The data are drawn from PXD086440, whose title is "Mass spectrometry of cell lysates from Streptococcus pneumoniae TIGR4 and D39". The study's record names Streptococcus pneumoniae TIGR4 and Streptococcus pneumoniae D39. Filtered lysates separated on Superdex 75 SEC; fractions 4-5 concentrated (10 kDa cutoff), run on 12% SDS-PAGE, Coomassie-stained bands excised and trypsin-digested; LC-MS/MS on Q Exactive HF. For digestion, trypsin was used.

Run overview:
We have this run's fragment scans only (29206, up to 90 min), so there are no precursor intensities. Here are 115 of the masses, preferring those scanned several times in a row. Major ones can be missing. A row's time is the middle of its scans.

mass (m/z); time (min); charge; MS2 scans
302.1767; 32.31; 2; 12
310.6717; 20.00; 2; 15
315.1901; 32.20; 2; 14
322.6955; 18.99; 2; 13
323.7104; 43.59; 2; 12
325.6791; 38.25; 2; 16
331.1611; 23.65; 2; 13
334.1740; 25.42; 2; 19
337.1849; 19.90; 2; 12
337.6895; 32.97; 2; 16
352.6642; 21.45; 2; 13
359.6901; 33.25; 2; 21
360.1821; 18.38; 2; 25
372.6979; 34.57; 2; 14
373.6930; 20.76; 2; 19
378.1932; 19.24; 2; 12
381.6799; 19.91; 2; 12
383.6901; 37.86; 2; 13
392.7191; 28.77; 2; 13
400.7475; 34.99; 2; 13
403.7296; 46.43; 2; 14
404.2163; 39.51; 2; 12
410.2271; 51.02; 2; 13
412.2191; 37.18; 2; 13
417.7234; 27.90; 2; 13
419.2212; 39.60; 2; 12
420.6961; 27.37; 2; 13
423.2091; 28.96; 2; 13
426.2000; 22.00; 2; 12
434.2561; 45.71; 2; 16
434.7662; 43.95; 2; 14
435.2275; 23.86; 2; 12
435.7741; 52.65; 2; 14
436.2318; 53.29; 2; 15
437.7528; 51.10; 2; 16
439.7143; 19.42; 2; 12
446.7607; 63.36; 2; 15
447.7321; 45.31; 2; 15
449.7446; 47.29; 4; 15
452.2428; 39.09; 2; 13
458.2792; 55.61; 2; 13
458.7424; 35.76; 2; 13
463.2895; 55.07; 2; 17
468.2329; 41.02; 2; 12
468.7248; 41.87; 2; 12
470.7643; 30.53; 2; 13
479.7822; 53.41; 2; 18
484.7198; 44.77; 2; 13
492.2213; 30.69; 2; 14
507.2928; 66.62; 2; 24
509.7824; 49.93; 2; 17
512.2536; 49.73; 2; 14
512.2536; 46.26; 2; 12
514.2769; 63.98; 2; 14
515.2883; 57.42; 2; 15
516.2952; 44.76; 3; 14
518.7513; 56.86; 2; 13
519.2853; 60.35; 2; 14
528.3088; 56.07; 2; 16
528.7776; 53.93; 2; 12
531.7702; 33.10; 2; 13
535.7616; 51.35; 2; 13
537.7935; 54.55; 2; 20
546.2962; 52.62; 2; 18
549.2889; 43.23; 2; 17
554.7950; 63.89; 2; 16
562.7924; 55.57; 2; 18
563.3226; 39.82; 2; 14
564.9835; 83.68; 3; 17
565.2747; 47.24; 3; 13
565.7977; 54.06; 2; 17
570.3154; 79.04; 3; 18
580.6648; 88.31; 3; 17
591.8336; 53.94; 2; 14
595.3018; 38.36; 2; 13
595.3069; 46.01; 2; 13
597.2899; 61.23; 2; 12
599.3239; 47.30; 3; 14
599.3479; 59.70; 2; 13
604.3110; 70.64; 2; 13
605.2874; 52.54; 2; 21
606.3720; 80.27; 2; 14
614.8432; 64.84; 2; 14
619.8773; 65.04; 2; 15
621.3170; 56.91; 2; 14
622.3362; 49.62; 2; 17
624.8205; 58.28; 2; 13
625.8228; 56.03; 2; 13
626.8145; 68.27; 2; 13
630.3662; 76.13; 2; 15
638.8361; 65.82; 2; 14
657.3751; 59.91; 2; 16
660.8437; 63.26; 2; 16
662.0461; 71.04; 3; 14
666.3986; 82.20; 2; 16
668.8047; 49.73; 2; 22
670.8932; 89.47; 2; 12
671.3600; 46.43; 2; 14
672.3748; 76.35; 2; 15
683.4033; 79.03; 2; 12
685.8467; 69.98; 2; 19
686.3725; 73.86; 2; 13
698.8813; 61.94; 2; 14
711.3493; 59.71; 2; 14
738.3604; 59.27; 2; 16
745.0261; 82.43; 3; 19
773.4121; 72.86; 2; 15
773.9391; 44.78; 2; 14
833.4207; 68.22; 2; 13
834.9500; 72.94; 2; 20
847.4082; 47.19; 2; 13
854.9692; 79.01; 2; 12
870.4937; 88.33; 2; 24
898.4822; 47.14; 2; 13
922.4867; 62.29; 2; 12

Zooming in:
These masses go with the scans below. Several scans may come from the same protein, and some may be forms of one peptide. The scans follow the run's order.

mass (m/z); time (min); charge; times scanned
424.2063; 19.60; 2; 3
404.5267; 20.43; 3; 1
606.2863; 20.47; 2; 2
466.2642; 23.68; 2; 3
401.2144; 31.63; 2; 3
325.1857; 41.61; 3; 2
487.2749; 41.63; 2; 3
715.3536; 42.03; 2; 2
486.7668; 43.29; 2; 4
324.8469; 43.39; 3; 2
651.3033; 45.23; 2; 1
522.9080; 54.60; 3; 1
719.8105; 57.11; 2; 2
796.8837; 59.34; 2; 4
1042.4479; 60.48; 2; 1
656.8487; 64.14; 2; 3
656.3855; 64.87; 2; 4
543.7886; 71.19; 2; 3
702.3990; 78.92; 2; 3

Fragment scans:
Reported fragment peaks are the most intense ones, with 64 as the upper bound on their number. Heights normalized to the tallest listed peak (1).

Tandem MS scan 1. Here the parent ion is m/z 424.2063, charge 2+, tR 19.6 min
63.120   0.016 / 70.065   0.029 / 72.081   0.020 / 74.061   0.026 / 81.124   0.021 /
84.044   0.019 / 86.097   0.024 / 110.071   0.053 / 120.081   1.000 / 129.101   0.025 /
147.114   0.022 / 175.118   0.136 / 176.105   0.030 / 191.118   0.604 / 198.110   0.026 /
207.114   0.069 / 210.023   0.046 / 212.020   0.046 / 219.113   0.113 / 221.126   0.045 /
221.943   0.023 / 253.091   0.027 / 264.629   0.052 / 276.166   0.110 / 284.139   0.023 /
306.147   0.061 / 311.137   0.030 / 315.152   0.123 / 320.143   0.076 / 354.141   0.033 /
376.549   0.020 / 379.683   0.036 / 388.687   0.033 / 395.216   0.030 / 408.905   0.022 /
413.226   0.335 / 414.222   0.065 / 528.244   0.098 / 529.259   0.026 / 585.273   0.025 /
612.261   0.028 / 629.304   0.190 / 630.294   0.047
Ions assigned: 175.118 y1 +R | 276.166 y2 +T | 413.226 y3 +H | 264.629 y4²⁺ +D | 629.304 y5 +T | 315.152 y5²⁺ | 388.687 y6²⁺ +F | 219.113 b2 +AF | 395.216 y3-H2O | 306.147 y5-H2O²⁺ | 379.683 y6-H2O²⁺ | 191.118 a2 | 253.091 DH internal | 354.141 TDH internal | 74.061 imm. T | 110.071 imm. H | 120.081 imm. F
Proposed peptides:
1) AFTDHTR, almost certain, 99%
Protein: Xaa-Pro dipeptidyl-peptidase (pepX, Q04L26)

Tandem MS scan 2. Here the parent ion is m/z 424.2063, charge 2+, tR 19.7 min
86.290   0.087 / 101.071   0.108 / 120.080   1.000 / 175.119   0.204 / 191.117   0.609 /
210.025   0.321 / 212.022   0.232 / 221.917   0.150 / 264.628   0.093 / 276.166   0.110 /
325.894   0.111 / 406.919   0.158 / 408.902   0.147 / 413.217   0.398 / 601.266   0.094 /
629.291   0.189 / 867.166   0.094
Same precursor as scan 1 and at about the same time. Recurring here: scan 1's y1, y2, y3, y4²⁺ and y5.
Ions assigned: 175.119 y1 +R | 276.166 y2 +T | 413.217 y3 +H | 264.628 y4²⁺ +D | 629.291 y5 +T | 191.117 a2 | 120.080 imm. F
Proposed peptides:
1) AFTDHTR, almost certain, 99%
Protein: Xaa-Pro dipeptidyl-peptidase (pepX, Q04L26)

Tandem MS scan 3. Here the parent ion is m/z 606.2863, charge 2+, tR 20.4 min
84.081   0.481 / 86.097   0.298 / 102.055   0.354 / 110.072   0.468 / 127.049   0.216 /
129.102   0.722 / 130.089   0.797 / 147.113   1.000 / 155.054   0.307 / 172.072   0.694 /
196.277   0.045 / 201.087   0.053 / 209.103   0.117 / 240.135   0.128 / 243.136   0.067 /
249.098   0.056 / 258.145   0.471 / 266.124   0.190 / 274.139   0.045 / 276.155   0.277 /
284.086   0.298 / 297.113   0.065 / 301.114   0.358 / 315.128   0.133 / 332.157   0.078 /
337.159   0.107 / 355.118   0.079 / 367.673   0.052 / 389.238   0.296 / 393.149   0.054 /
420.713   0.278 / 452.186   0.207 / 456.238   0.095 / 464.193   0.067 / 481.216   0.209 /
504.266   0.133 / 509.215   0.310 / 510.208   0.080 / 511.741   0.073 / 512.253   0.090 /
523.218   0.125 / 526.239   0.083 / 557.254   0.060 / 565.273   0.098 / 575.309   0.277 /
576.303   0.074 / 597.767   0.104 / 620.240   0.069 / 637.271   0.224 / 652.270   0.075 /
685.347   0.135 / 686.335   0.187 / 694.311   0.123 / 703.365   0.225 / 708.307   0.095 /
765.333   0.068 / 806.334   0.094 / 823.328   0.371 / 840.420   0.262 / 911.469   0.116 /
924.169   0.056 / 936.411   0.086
Ions assigned: 147.113 y1 +K | 276.155 y2 +E | 389.238 y3 +L | 504.266 y4 +D | 575.309 y5 +A | 703.365 y6 +Q | 840.420 y7 +H | 420.713 y7²⁺ | 911.469 y8 +A | 456.238 y8²⁺ | 172.072 b2 +GN | 301.114 b3 +E | 509.215 b5 +AH | 637.271 b6 +Q | 708.307 b7 +A | 823.328 b8 +D | 936.411 b9 +L | 129.102 y1-H2O | 258.145 y2-H2O | 685.347 y6-H2O | 686.335 y6-NH3 | 511.741 y9-H2O²⁺ | 284.086 b3-NH3 | 355.118 b4-NH3 | 620.240 b6-NH3 | 481.216 a5 | 597.767 prec-NH3²⁺ | 201.087 EA internal | 209.103 AH internal | 243.136 LE internal | 266.124 HQ internal | 315.128 NEA internal | 337.159 AHQ internal | 452.186 NEAH internal | 84.081 imm. K-NH3 | 86.097 imm. L/I | 102.055 imm. E | 110.072 imm. H
Proposed peptides:
1) GNEAHQADLEK, almost certain, 99%
Protein: Xaa-Pro dipeptidyl-peptidase (pepX, Q04L26)

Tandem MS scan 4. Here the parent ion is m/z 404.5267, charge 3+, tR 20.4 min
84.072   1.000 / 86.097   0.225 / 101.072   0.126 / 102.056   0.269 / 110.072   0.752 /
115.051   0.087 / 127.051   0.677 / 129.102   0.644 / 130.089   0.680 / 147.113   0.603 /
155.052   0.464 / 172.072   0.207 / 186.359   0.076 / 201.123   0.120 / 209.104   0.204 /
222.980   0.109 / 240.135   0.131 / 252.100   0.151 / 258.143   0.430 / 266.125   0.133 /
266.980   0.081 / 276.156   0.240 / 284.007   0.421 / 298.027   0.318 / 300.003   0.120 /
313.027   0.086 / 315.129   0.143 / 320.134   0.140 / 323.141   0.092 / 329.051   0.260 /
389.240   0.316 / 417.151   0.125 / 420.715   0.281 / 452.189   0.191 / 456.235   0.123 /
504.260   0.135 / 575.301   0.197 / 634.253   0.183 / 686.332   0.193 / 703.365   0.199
The same neutral mass as scan 3, in a different charge state and at about the same time. The peaks in common include that scan's y1, y2, y3, y4, y5, y6, y7²⁺ and y8²⁺.
Ions assigned: 147.113 y1 +K | 276.156 y2 +E | 389.240 y3 +L | 504.260 y4 +D | 575.301 y5 +A | 703.365 y6 +Q | 420.715 y7²⁺ +H | 456.235 y8²⁺ +A | 172.072 b2 +GN | 129.102 y1-H2O | 258.143 y2-H2O | 686.332 y6-NH3 | 315.129 NEA internal | 452.189 NEAH internal | 86.097 imm. L/I | 101.072 imm. Q | 102.056 imm. E | 110.072 imm. H
Proposed peptides:
1) GNEAHQADLEK, almost certain, 99%
Protein: Xaa-Pro dipeptidyl-peptidase (pepX, Q04L26)

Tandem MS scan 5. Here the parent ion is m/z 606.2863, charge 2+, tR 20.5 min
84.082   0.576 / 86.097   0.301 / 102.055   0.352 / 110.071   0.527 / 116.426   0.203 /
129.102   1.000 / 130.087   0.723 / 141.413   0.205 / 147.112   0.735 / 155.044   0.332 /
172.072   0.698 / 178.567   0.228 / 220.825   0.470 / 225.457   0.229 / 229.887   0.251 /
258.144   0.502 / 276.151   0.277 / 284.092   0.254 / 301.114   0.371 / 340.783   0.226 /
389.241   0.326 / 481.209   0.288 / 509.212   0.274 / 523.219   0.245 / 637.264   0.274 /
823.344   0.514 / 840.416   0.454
Same precursor as scan 3 and at about the same time. Recurring here: scan 3's b3, b5, b6, b8, y1, y2, y3 and y7.
Ions assigned: 147.112 y1 +K | 276.151 y2 +E | 389.241 y3 +L | 840.416 y7 | 172.072 b2 +GN | 301.114 b3 +E | 509.212 b5 +AH | 637.264 b6 +Q | 823.344 b8 +AD | 129.102 y1-H2O | 130.087 y1-NH3 | 258.144 y2-H2O | 155.044 b2-NH3 | 284.092 b3-NH3 | 84.082 imm. K-NH3 | 86.097 imm. L/I | 102.055 imm. E | 110.071 imm. H
Proposed peptides:
1) GNEAHQADLEK, almost certain, 99%
Protein: Xaa-Pro dipeptidyl-peptidase (pepX, Q04L26)

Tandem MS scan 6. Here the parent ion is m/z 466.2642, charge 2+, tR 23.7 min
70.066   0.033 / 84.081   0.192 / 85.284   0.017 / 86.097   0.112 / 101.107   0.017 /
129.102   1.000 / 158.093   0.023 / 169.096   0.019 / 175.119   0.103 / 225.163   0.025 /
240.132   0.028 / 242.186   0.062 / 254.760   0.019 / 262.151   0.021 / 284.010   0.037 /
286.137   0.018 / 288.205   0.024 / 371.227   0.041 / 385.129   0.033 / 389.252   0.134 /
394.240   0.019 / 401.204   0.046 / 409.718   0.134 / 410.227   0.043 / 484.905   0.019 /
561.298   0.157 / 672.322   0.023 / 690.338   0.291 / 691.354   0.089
Ions assigned: 175.119 y1 +R | 288.205 y2 +L | 389.252 y3 +T | 561.298 y5 +GD | 690.338 y6 +E | 409.718 y7²⁺ +K | 242.186 b2 +LK | 371.227 b3 +E | 158.093 y1-NH3 | 672.322 y6-H2O | 401.204 y7-NH3²⁺ | 225.163 b2-NH3 | 84.081 imm. K-NH3 | 86.097 imm. L/I | 101.107 imm. K
Proposed peptides:
1) LKEGDTLR, almost certain, 99%
Protein: Xaa-Pro dipeptidyl-peptidase (pepX, Q04L26)

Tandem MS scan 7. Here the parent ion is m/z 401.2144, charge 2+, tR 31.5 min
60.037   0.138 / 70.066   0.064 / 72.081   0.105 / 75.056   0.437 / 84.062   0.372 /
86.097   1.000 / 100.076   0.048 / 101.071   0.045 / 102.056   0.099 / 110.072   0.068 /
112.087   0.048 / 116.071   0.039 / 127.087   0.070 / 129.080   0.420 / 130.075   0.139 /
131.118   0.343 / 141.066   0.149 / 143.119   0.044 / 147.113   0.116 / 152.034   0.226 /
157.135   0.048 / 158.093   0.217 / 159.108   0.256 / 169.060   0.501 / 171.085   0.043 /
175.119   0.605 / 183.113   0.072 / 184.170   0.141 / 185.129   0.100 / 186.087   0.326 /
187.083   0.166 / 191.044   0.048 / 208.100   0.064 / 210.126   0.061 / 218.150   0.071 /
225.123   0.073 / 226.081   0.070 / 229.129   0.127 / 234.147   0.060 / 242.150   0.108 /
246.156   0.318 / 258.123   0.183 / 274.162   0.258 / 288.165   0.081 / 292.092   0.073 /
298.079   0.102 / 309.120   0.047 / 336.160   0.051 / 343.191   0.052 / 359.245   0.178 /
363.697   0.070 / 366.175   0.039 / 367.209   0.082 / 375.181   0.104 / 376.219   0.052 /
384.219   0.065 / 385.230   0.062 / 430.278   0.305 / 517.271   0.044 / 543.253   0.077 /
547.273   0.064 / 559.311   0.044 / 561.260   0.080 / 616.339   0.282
Ions assigned: 175.119 y1 +R | 246.156 y2 +A | 359.245 y3 +I | 430.278 y4 +A | 559.311 y5 +E | 616.339 y6 +G | 186.087 b2 +GQ | 229.129 y2-NH3 | 363.697 y7-H2O²⁺ | 169.060 b2-NH3 | 226.081 b3-NH3 | 158.093 a2 | 157.135 AI-CO internal | 185.129 AI internal | 86.097 imm. L/I | 101.071 imm. Q | 102.056 imm. E | 112.087 imm. R-NH3
Proposed peptides:
1) GQGEAIAR, almost certain, 99%
Protein: Acetyl-coenzyme A carboxylase carboxyl transferase subunit alpha (accA, Q04M48)

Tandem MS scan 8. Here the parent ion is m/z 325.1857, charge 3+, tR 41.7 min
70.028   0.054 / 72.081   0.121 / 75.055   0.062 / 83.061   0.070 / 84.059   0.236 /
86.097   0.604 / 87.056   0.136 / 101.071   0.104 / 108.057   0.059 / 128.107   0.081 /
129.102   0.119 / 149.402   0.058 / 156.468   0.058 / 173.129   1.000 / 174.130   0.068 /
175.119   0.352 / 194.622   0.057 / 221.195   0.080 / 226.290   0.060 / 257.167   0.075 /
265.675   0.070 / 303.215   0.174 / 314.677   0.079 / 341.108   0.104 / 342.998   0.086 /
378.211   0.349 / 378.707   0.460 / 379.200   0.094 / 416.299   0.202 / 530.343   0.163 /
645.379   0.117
Ions assigned: 175.119 y1 +R | 303.215 y2 +K | 416.299 y3 +L | 530.343 y4 +N | 265.675 y4²⁺ | 314.677 y5-NH3²⁺ | 378.211 y6-H2O²⁺ | 378.707 y6-NH3²⁺ | 173.129 a2 | 86.097 imm. L/I | 87.056 imm. N | 101.071 imm. Q | 174.130 a2 M+1
Proposed peptides:
1) SLQDNLKR, almost certain, 99%
Protein: Acetyl-coenzyme A carboxylase carboxyl transferase subunit alpha (accA, Q04M48)

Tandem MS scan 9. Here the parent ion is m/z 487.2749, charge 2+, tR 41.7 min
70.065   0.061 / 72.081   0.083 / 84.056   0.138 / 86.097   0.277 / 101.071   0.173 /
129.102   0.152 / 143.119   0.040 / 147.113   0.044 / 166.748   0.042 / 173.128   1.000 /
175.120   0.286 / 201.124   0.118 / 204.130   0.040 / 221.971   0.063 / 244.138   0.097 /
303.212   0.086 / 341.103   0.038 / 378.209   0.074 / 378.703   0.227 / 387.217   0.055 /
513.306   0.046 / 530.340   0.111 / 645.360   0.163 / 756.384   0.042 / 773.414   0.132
The same neutral mass as scan 8, at another charge and at about the same time. Recurring here: that scan's y1, y2 and y4.
Ions assigned: 175.120 y1 +R | 303.212 y2 +K | 530.340 y4 +NL | 645.360 y5 +D | 773.414 y6 +Q | 387.217 y6²⁺ | 201.124 b2 +SL | 513.306 y4-NH3 | 378.209 y6-H2O²⁺ | 378.703 y6-NH3²⁺ | 173.128 a2 | 86.097 imm. L/I | 101.071 imm. Q
Proposed peptides:
1) SLQDNLKR, almost certain, 99%
Protein: Acetyl-coenzyme A carboxylase carboxyl transferase subunit alpha (accA, Q04M48)

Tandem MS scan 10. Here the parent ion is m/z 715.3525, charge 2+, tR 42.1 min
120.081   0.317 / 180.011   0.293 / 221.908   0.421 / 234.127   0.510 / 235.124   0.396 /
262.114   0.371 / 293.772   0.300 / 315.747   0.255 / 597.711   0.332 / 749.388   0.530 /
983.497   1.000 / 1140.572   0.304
Ions assigned: 749.388 y6 | 983.497 y8 +PH | 262.114 b2 +NF | 234.127 a2 | 120.081 imm. F
Proposed peptides:
1) NFGQPHPEGYRK, highly likely, 90%
Protein: Acetyl-coenzyme A carboxylase carboxyl transferase subunit alpha (accA, Q04M48)

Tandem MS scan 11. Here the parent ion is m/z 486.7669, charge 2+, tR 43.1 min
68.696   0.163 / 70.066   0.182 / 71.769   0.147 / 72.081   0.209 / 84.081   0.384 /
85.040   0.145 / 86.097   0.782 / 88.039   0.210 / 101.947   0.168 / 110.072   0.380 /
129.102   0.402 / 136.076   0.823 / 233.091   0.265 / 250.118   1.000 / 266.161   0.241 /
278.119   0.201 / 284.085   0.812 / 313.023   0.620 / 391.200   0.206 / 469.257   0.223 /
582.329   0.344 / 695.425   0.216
Ions assigned: 469.257 y4 | 695.425 y6 +LL | 278.119 b2 +NY | 391.200 b3 +L | 129.102 y1-H2O | 250.118 a2 | 84.081 imm. K-NH3 | 86.097 imm. L/I | 110.072 imm. H | 136.076 imm. Y
Proposed peptides:
1) NYLLNAHK, highly likely, 90%
Protein: Xaa-Pro dipeptidyl-peptidase (pepX, Q04L26)

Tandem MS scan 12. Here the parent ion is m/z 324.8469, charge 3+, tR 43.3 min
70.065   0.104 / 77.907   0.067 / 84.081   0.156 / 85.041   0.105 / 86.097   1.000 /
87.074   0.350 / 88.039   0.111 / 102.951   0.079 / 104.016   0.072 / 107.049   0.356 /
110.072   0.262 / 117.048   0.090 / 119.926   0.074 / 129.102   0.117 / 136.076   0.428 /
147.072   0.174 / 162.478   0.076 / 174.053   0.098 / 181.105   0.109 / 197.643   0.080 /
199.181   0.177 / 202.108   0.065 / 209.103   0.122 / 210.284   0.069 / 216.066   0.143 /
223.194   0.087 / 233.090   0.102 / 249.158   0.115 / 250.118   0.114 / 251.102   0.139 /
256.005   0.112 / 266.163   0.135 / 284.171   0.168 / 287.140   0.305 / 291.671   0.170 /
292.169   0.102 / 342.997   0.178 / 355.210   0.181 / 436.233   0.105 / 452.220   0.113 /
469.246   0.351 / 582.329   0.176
Ions assigned: 284.171 y2 +HK | 355.210 y3 +A | 469.246 y4 +N | 582.329 y5 +L | 291.671 y5²⁺ | 129.102 y1-H2O | 266.163 y2-H2O | 452.220 y4-NH3 | 250.118 a2 | 209.103 AH internal | 84.081 imm. K-NH3 | 86.097 imm. L/I | 110.072 imm. H | 136.076 imm. Y
Proposed peptides:
1) NYLLNAHK, almost certain, 99%
Protein: Xaa-Pro dipeptidyl-peptidase (pepX, Q04L26)

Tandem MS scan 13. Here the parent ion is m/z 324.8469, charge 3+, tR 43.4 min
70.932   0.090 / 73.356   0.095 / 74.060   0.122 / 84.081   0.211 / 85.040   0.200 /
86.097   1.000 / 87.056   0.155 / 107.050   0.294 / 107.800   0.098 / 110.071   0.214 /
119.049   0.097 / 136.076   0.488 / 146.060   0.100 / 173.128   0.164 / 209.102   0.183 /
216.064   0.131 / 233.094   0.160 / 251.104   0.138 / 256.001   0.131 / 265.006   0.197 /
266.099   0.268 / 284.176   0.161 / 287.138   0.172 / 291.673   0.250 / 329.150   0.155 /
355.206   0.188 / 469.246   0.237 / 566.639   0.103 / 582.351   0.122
The same precursor as scan 12 and at about the same time. Shared peaks include scan 12's y2, y3, y4 and y5²⁺.
Ions assigned: 74.060 y1²⁺ +K | 284.176 y2 +H | 355.206 y3 +A | 469.246 y4 +N | 291.673 y5²⁺ +L | 87.056 a1 | 84.081 imm. K-NH3 | 86.097 imm. L/I | 110.071 imm. H | 136.076 imm. Y
Proposed peptides:
1) NYLLNAHK, almost certain, 98%
Protein: Xaa-Pro dipeptidyl-peptidase (pepX, Q04L26)

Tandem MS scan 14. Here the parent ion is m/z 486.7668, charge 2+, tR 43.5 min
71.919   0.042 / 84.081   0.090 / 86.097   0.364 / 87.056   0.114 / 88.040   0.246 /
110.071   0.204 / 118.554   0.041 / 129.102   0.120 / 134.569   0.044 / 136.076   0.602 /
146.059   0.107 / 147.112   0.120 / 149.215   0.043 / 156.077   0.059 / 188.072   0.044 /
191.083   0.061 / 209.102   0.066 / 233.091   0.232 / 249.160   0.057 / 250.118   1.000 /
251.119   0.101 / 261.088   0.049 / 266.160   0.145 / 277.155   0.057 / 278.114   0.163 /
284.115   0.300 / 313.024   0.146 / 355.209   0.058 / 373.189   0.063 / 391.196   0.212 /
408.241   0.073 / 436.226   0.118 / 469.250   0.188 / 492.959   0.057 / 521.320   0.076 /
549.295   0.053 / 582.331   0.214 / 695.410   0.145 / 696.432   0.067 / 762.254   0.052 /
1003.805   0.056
Same neutral mass as scan 12, at another charge and at about the same time. The peaks in common include scan 12's y3, y4 and y5.
Ions assigned: 147.112 y1 +K | 355.209 y3 +AH | 469.250 y4 +N | 582.331 y5 +L | 695.410 y6 +L | 278.114 b2 +NY | 391.196 b3 +L | 129.102 y1-H2O | 266.160 y2-H2O | 261.088 b2-NH3 | 373.189 b3-H2O | 87.056 a1 | 250.118 a2 | 209.102 AH internal | 249.160 YL-CO internal | 277.155 YL internal | 436.226 LNAH internal | 84.081 imm. K-NH3 | 86.097 imm. L/I | 110.071 imm. H | 136.076 imm. Y
Proposed peptides:
1) NYLLNAHK, almost certain, 99%
Protein: Xaa-Pro dipeptidyl-peptidase (pepX, Q04L26)

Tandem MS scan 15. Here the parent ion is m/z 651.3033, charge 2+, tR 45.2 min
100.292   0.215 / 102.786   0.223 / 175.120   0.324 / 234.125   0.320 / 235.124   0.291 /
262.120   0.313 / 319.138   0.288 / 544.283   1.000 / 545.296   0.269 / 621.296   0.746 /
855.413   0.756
Relative to scan 10, the neutral mass is about 128.10 Da lighter. The peaks in common include scan 10's b2. Shifted by that mass: that scan's y6 to 621.296 (y5 here), y8 to 855.413 (y7 here).
Ions assigned: 175.120 y1 +R | 621.296 y5 | 855.413 y7 +PH | 262.120 b2 +NF | 319.138 b3 +G | 234.125 a2
Proposed peptides:
1) NFGQPHPEGYR, almost certain, 99%
Protein: Acetyl-coenzyme A carboxylase carboxyl transferase subunit alpha (accA, Q04M48)

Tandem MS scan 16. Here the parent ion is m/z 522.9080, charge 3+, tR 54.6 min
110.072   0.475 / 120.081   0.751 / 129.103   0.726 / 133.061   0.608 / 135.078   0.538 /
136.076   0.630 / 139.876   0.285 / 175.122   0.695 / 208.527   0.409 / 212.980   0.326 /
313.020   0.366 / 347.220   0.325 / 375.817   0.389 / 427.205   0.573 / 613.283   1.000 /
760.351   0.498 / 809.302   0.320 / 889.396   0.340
Ions assigned: 175.122 y1 +R | 427.205 y3 +HD | 613.283 y4 +W | 760.351 y5 +F | 110.072 imm. H | 120.081 imm. F | 136.076 imm. Y
Proposed peptides:
1) KTGDYNQFWHDR, highly likely, 90%
Protein: Xaa-Pro dipeptidyl-peptidase (pepX, Q04L26)

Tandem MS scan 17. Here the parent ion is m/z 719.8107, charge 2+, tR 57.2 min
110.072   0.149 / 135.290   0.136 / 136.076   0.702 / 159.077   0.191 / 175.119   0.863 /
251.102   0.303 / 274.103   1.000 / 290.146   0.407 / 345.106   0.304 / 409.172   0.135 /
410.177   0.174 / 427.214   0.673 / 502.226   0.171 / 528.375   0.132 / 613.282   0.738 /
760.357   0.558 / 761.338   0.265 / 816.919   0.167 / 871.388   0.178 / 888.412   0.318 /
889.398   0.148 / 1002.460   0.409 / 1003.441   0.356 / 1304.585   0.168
Relative to scan 16, the neutral mass is about 128.10 Da lighter. Shared peaks include scan 16's y1, y4 and y5.
Ions assigned: 175.119 y1 +R | 290.146 y2 +D | 613.282 y4 +WH | 760.357 y5 +F | 888.412 y6 +Q | 1002.460 y7 +N | 159.077 b2 +TG | 274.103 b3 +D | 410.177 y3-NH3 | 871.388 y6-NH3 | 110.072 imm. H | 136.076 imm. Y
Proposed peptides:
1) TGDYNQFWHDR, almost certain, 99%
Protein: Xaa-Pro dipeptidyl-peptidase (pepX, Q04L26)

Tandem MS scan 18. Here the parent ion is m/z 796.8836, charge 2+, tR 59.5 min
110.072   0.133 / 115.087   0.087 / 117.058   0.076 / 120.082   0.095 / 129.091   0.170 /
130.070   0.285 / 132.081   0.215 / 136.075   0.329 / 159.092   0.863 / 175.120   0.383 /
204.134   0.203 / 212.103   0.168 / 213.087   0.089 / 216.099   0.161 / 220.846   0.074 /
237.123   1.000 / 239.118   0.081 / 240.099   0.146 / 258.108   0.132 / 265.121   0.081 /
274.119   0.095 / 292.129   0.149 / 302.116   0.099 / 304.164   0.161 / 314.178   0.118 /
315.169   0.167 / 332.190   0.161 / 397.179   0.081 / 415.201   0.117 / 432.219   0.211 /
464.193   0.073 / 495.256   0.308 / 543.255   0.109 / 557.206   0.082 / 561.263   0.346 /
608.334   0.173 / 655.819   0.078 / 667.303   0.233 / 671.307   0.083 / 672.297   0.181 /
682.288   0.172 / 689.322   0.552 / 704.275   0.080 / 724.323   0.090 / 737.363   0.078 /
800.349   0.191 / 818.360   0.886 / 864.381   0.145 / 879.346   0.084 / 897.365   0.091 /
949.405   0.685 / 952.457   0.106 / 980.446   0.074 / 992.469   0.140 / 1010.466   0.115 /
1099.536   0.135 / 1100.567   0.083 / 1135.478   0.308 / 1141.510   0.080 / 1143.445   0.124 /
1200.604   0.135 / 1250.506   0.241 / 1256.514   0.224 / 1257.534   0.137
Ions assigned: 204.134 y2 +GK | 332.190 y3 +Q | 495.256 y4 +Y | 608.334 y5 +L | 952.457 y8 +NTE | 1099.536 y9 +F | 1200.604 y10 +T | 265.121 b2 +TY | 315.169 y3-NH3 | 655.819 y11-H2O²⁺ | 737.363 y12-H2O²⁺ | 237.123 a2 | 120.082 imm. F | 136.075 imm. Y
Proposed peptides:
1) TYQTFNTELYQGK, almost certain, 99%
Protein: Xaa-Pro dipeptidyl-peptidase (pepX, Q04L26)
Looks chimeric with: IGETHEGASQMDWMEQEQER, 3+, precursor 797.67. Ions: 175.120 y1 | 432.219 y3 | 561.263 y4 | 667.303 b6 | 689.322 y5 | 724.323 b7 | 818.360 y6 | 949.405 y7 | 1135.478 y8 | 1250.506 y9 | 1256.514 b12

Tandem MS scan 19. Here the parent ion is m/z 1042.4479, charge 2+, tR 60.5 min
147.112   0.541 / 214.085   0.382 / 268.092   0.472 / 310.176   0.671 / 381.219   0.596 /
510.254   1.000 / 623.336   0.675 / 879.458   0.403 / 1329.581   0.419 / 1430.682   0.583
Ions assigned: 147.112 y1 +K | 310.176 y2 +Y | 381.219 y3 +A | 510.254 y4 +E | 623.336 y5 +I | 879.458 y7 +QQ
Proposed peptides:
1) DSTGFM[Oxidation]TNGDYQQIEAYK, highly likely, 90%
Protein: Xaa-Pro dipeptidyl-peptidase (pepX, Q04L26)

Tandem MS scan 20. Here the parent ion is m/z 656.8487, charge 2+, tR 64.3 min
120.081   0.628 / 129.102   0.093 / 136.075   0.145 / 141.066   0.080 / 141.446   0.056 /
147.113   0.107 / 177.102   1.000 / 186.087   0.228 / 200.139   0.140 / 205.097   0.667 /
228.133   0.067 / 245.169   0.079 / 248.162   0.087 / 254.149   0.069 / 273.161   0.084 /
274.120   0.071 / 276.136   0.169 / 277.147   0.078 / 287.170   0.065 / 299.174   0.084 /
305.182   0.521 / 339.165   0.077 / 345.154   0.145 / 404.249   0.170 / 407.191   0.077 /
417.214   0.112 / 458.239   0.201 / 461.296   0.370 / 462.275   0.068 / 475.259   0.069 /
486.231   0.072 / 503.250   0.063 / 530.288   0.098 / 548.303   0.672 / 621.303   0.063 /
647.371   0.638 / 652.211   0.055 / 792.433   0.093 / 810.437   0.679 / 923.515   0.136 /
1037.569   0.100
Ions assigned: 147.113 y1 +K | 248.162 y2 +T | 305.182 y3 +G | 404.249 y4 +V | 548.303 y6 +SG | 647.371 y7 +V | 810.437 y8 +Y | 923.515 y9 +L | 1037.569 y10 +N | 205.097 b2 +GF | 276.136 b3 +A | 129.102 y1-H2O | 287.170 y3-H2O | 530.288 y6-H2O | 486.231 b5-NH3 | 177.102 a2 | 186.087 AN internal | 200.139 NL-CO internal | 228.133 NL internal | 407.191 YVSG internal | 120.081 imm. F | 136.075 imm. Y
Proposed peptides:
1) GFANLYVSGVGTK, almost certain, 99%
Protein: Xaa-Pro dipeptidyl-peptidase (pepX, Q04L26)

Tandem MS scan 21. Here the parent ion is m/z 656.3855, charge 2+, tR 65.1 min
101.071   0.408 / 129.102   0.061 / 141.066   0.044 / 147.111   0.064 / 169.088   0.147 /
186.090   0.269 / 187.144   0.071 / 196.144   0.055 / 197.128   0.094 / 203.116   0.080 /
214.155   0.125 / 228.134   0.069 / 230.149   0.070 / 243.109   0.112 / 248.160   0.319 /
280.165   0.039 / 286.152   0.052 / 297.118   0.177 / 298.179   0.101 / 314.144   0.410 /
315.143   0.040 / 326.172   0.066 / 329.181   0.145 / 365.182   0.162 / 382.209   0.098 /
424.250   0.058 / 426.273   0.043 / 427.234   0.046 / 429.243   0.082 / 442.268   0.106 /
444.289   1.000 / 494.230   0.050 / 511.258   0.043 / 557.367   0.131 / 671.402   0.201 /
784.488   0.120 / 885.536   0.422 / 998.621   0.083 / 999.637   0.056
Ions assigned: 147.111 y1 +K | 248.160 y2 +T | 444.289 y4 +PV | 557.367 y5 +L | 671.402 y6 +N | 784.488 y7 +I | 885.536 y8 +T | 998.621 y9 +I | 186.090 b2 +AN | 314.144 b3 +Q | 427.234 b4 +I | 129.102 y1-H2O | 230.149 y2-H2O | 426.273 y4-H2O | 297.118 b3-NH3 | 511.258 b5-NH3 | 286.152 a3 | 197.128 PV internal | 228.134 IN internal | 243.109 NQ internal | 329.181 TIN internal | 424.250 NLPV internal | 101.071 imm. Q
Proposed peptides:
1) ANQITINLPVTK, almost certain, 99%
Protein: Xaa-Pro dipeptidyl-peptidase (pepX, Q04L26)

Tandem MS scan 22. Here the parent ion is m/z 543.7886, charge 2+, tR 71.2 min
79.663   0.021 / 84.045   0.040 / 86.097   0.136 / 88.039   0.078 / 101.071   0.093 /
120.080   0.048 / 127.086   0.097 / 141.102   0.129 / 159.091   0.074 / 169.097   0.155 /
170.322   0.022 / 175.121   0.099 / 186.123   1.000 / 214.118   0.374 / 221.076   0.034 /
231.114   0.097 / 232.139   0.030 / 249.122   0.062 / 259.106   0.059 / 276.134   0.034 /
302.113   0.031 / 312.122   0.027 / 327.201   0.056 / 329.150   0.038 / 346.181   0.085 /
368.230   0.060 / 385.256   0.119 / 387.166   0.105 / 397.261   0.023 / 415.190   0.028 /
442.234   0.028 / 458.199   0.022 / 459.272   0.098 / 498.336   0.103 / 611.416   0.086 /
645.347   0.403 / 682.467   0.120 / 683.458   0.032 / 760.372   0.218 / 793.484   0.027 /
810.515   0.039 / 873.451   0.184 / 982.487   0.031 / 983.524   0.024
Ions assigned: 175.121 y1 +R | 232.139 y2 +G | 346.181 y3 +N | 459.272 y4 +L | 645.347 y5 +W | 760.372 y6 +D | 873.451 y7 +I | 214.118 b2 +NV | 327.201 b3 +I | 442.234 b4 +D | 329.150 y3-NH3 | 186.123 a2 | 302.113 DW internal | 86.097 imm. L/I | 88.039 imm. D | 159.091 imm. W
Proposed peptides:
1) NVIDWLNGR, almost certain, 99%
Protein: Xaa-Pro dipeptidyl-peptidase (pepX, Q04L26)

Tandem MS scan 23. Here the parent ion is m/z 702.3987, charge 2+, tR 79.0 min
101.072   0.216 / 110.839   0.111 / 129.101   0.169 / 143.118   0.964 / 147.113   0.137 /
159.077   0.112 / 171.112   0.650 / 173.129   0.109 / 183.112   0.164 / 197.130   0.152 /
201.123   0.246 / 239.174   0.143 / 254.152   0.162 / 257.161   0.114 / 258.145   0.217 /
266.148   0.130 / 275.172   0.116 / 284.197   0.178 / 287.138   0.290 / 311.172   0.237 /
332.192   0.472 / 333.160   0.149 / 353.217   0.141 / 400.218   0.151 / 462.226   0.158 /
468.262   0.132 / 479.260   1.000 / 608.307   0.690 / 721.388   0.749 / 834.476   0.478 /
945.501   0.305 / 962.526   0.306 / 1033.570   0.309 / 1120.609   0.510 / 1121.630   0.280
Ions assigned: 147.113 y1 +K | 275.172 y2 +Q | 332.192 y3 +G | 479.260 y4 +F | 608.307 y5 +E | 721.388 y6 +L | 834.476 y7 +L | 962.526 y8 +Q | 1033.570 y9 +A | 1120.609 y10 +S | 171.112 b2 +GL | 284.197 b3 +L | 129.101 y1-H2O | 257.161 y2-H2O | 258.145 y2-NH3 | 462.226 y4-NH3 | 945.501 y8-NH3 | 353.217 b4-H2O | 143.118 a2 | 159.077 SA internal | 173.129 LS-CO internal | 183.112 LS-H2O internal | 201.123 LS internal | 400.218 LSAQ internal | 101.072 imm. Q
Proposed peptides:
1) GLLSAQLLEFGQK, almost certain, 99%
Protein: Xaa-Pro dipeptidyl-peptidase (pepX, Q04L26)

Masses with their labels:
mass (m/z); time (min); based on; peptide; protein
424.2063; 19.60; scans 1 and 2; AFTDHTR; pepX
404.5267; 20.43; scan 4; GNEAHQADLEK; pepX
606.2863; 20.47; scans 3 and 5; GNEAHQADLEK; pepX
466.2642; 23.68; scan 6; LKEGDTLR; pepX
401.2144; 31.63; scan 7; GQGEAIAR; accA
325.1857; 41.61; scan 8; SLQDNLKR; accA
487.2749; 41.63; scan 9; SLQDNLKR; accA
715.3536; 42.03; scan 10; NFGQPHPEGYRK; accA
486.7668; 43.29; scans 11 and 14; NYLLNAHK; pepX
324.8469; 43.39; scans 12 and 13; NYLLNAHK; pepX
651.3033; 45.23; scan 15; NFGQPHPEGYR; accA
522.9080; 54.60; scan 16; KTGDYNQFWHDR; pepX
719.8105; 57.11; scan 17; TGDYNQFWHDR; pepX
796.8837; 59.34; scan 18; TYQTFNTELYQGK; pepX
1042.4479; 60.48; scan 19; DSTGFM[Oxidation]TNGDYQQIEAYK; pepX
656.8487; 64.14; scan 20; GFANLYVSGVGTK; pepX
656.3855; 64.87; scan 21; ANQITINLPVTK; pepX
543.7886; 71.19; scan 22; NVIDWLNGR; pepX
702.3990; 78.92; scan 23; GLLSAQLLEFGQK; pepX

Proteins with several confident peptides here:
- Scans 1, 2, 3, 4, 5, 6, 11, 12, 13, 14, 16, 17, 18, 19, 20, 21, 22 and 23: 12 peptides of Xaa-Pro dipeptidyl-peptidase (pepX, Q04L26). These scans cover residues 281-320, 323-329, 418-428, 436-455, 583-607, 628-640 and 717-724 of its 757 residues.
- Scans 7, 8, 9, 10 and 15: 4 peptides of Acetyl-coenzyme A carboxylase carboxyl transferase subunit alpha (accA, Q04M48). These scans cover residues 66-85 and 119-126 of its 255 residues.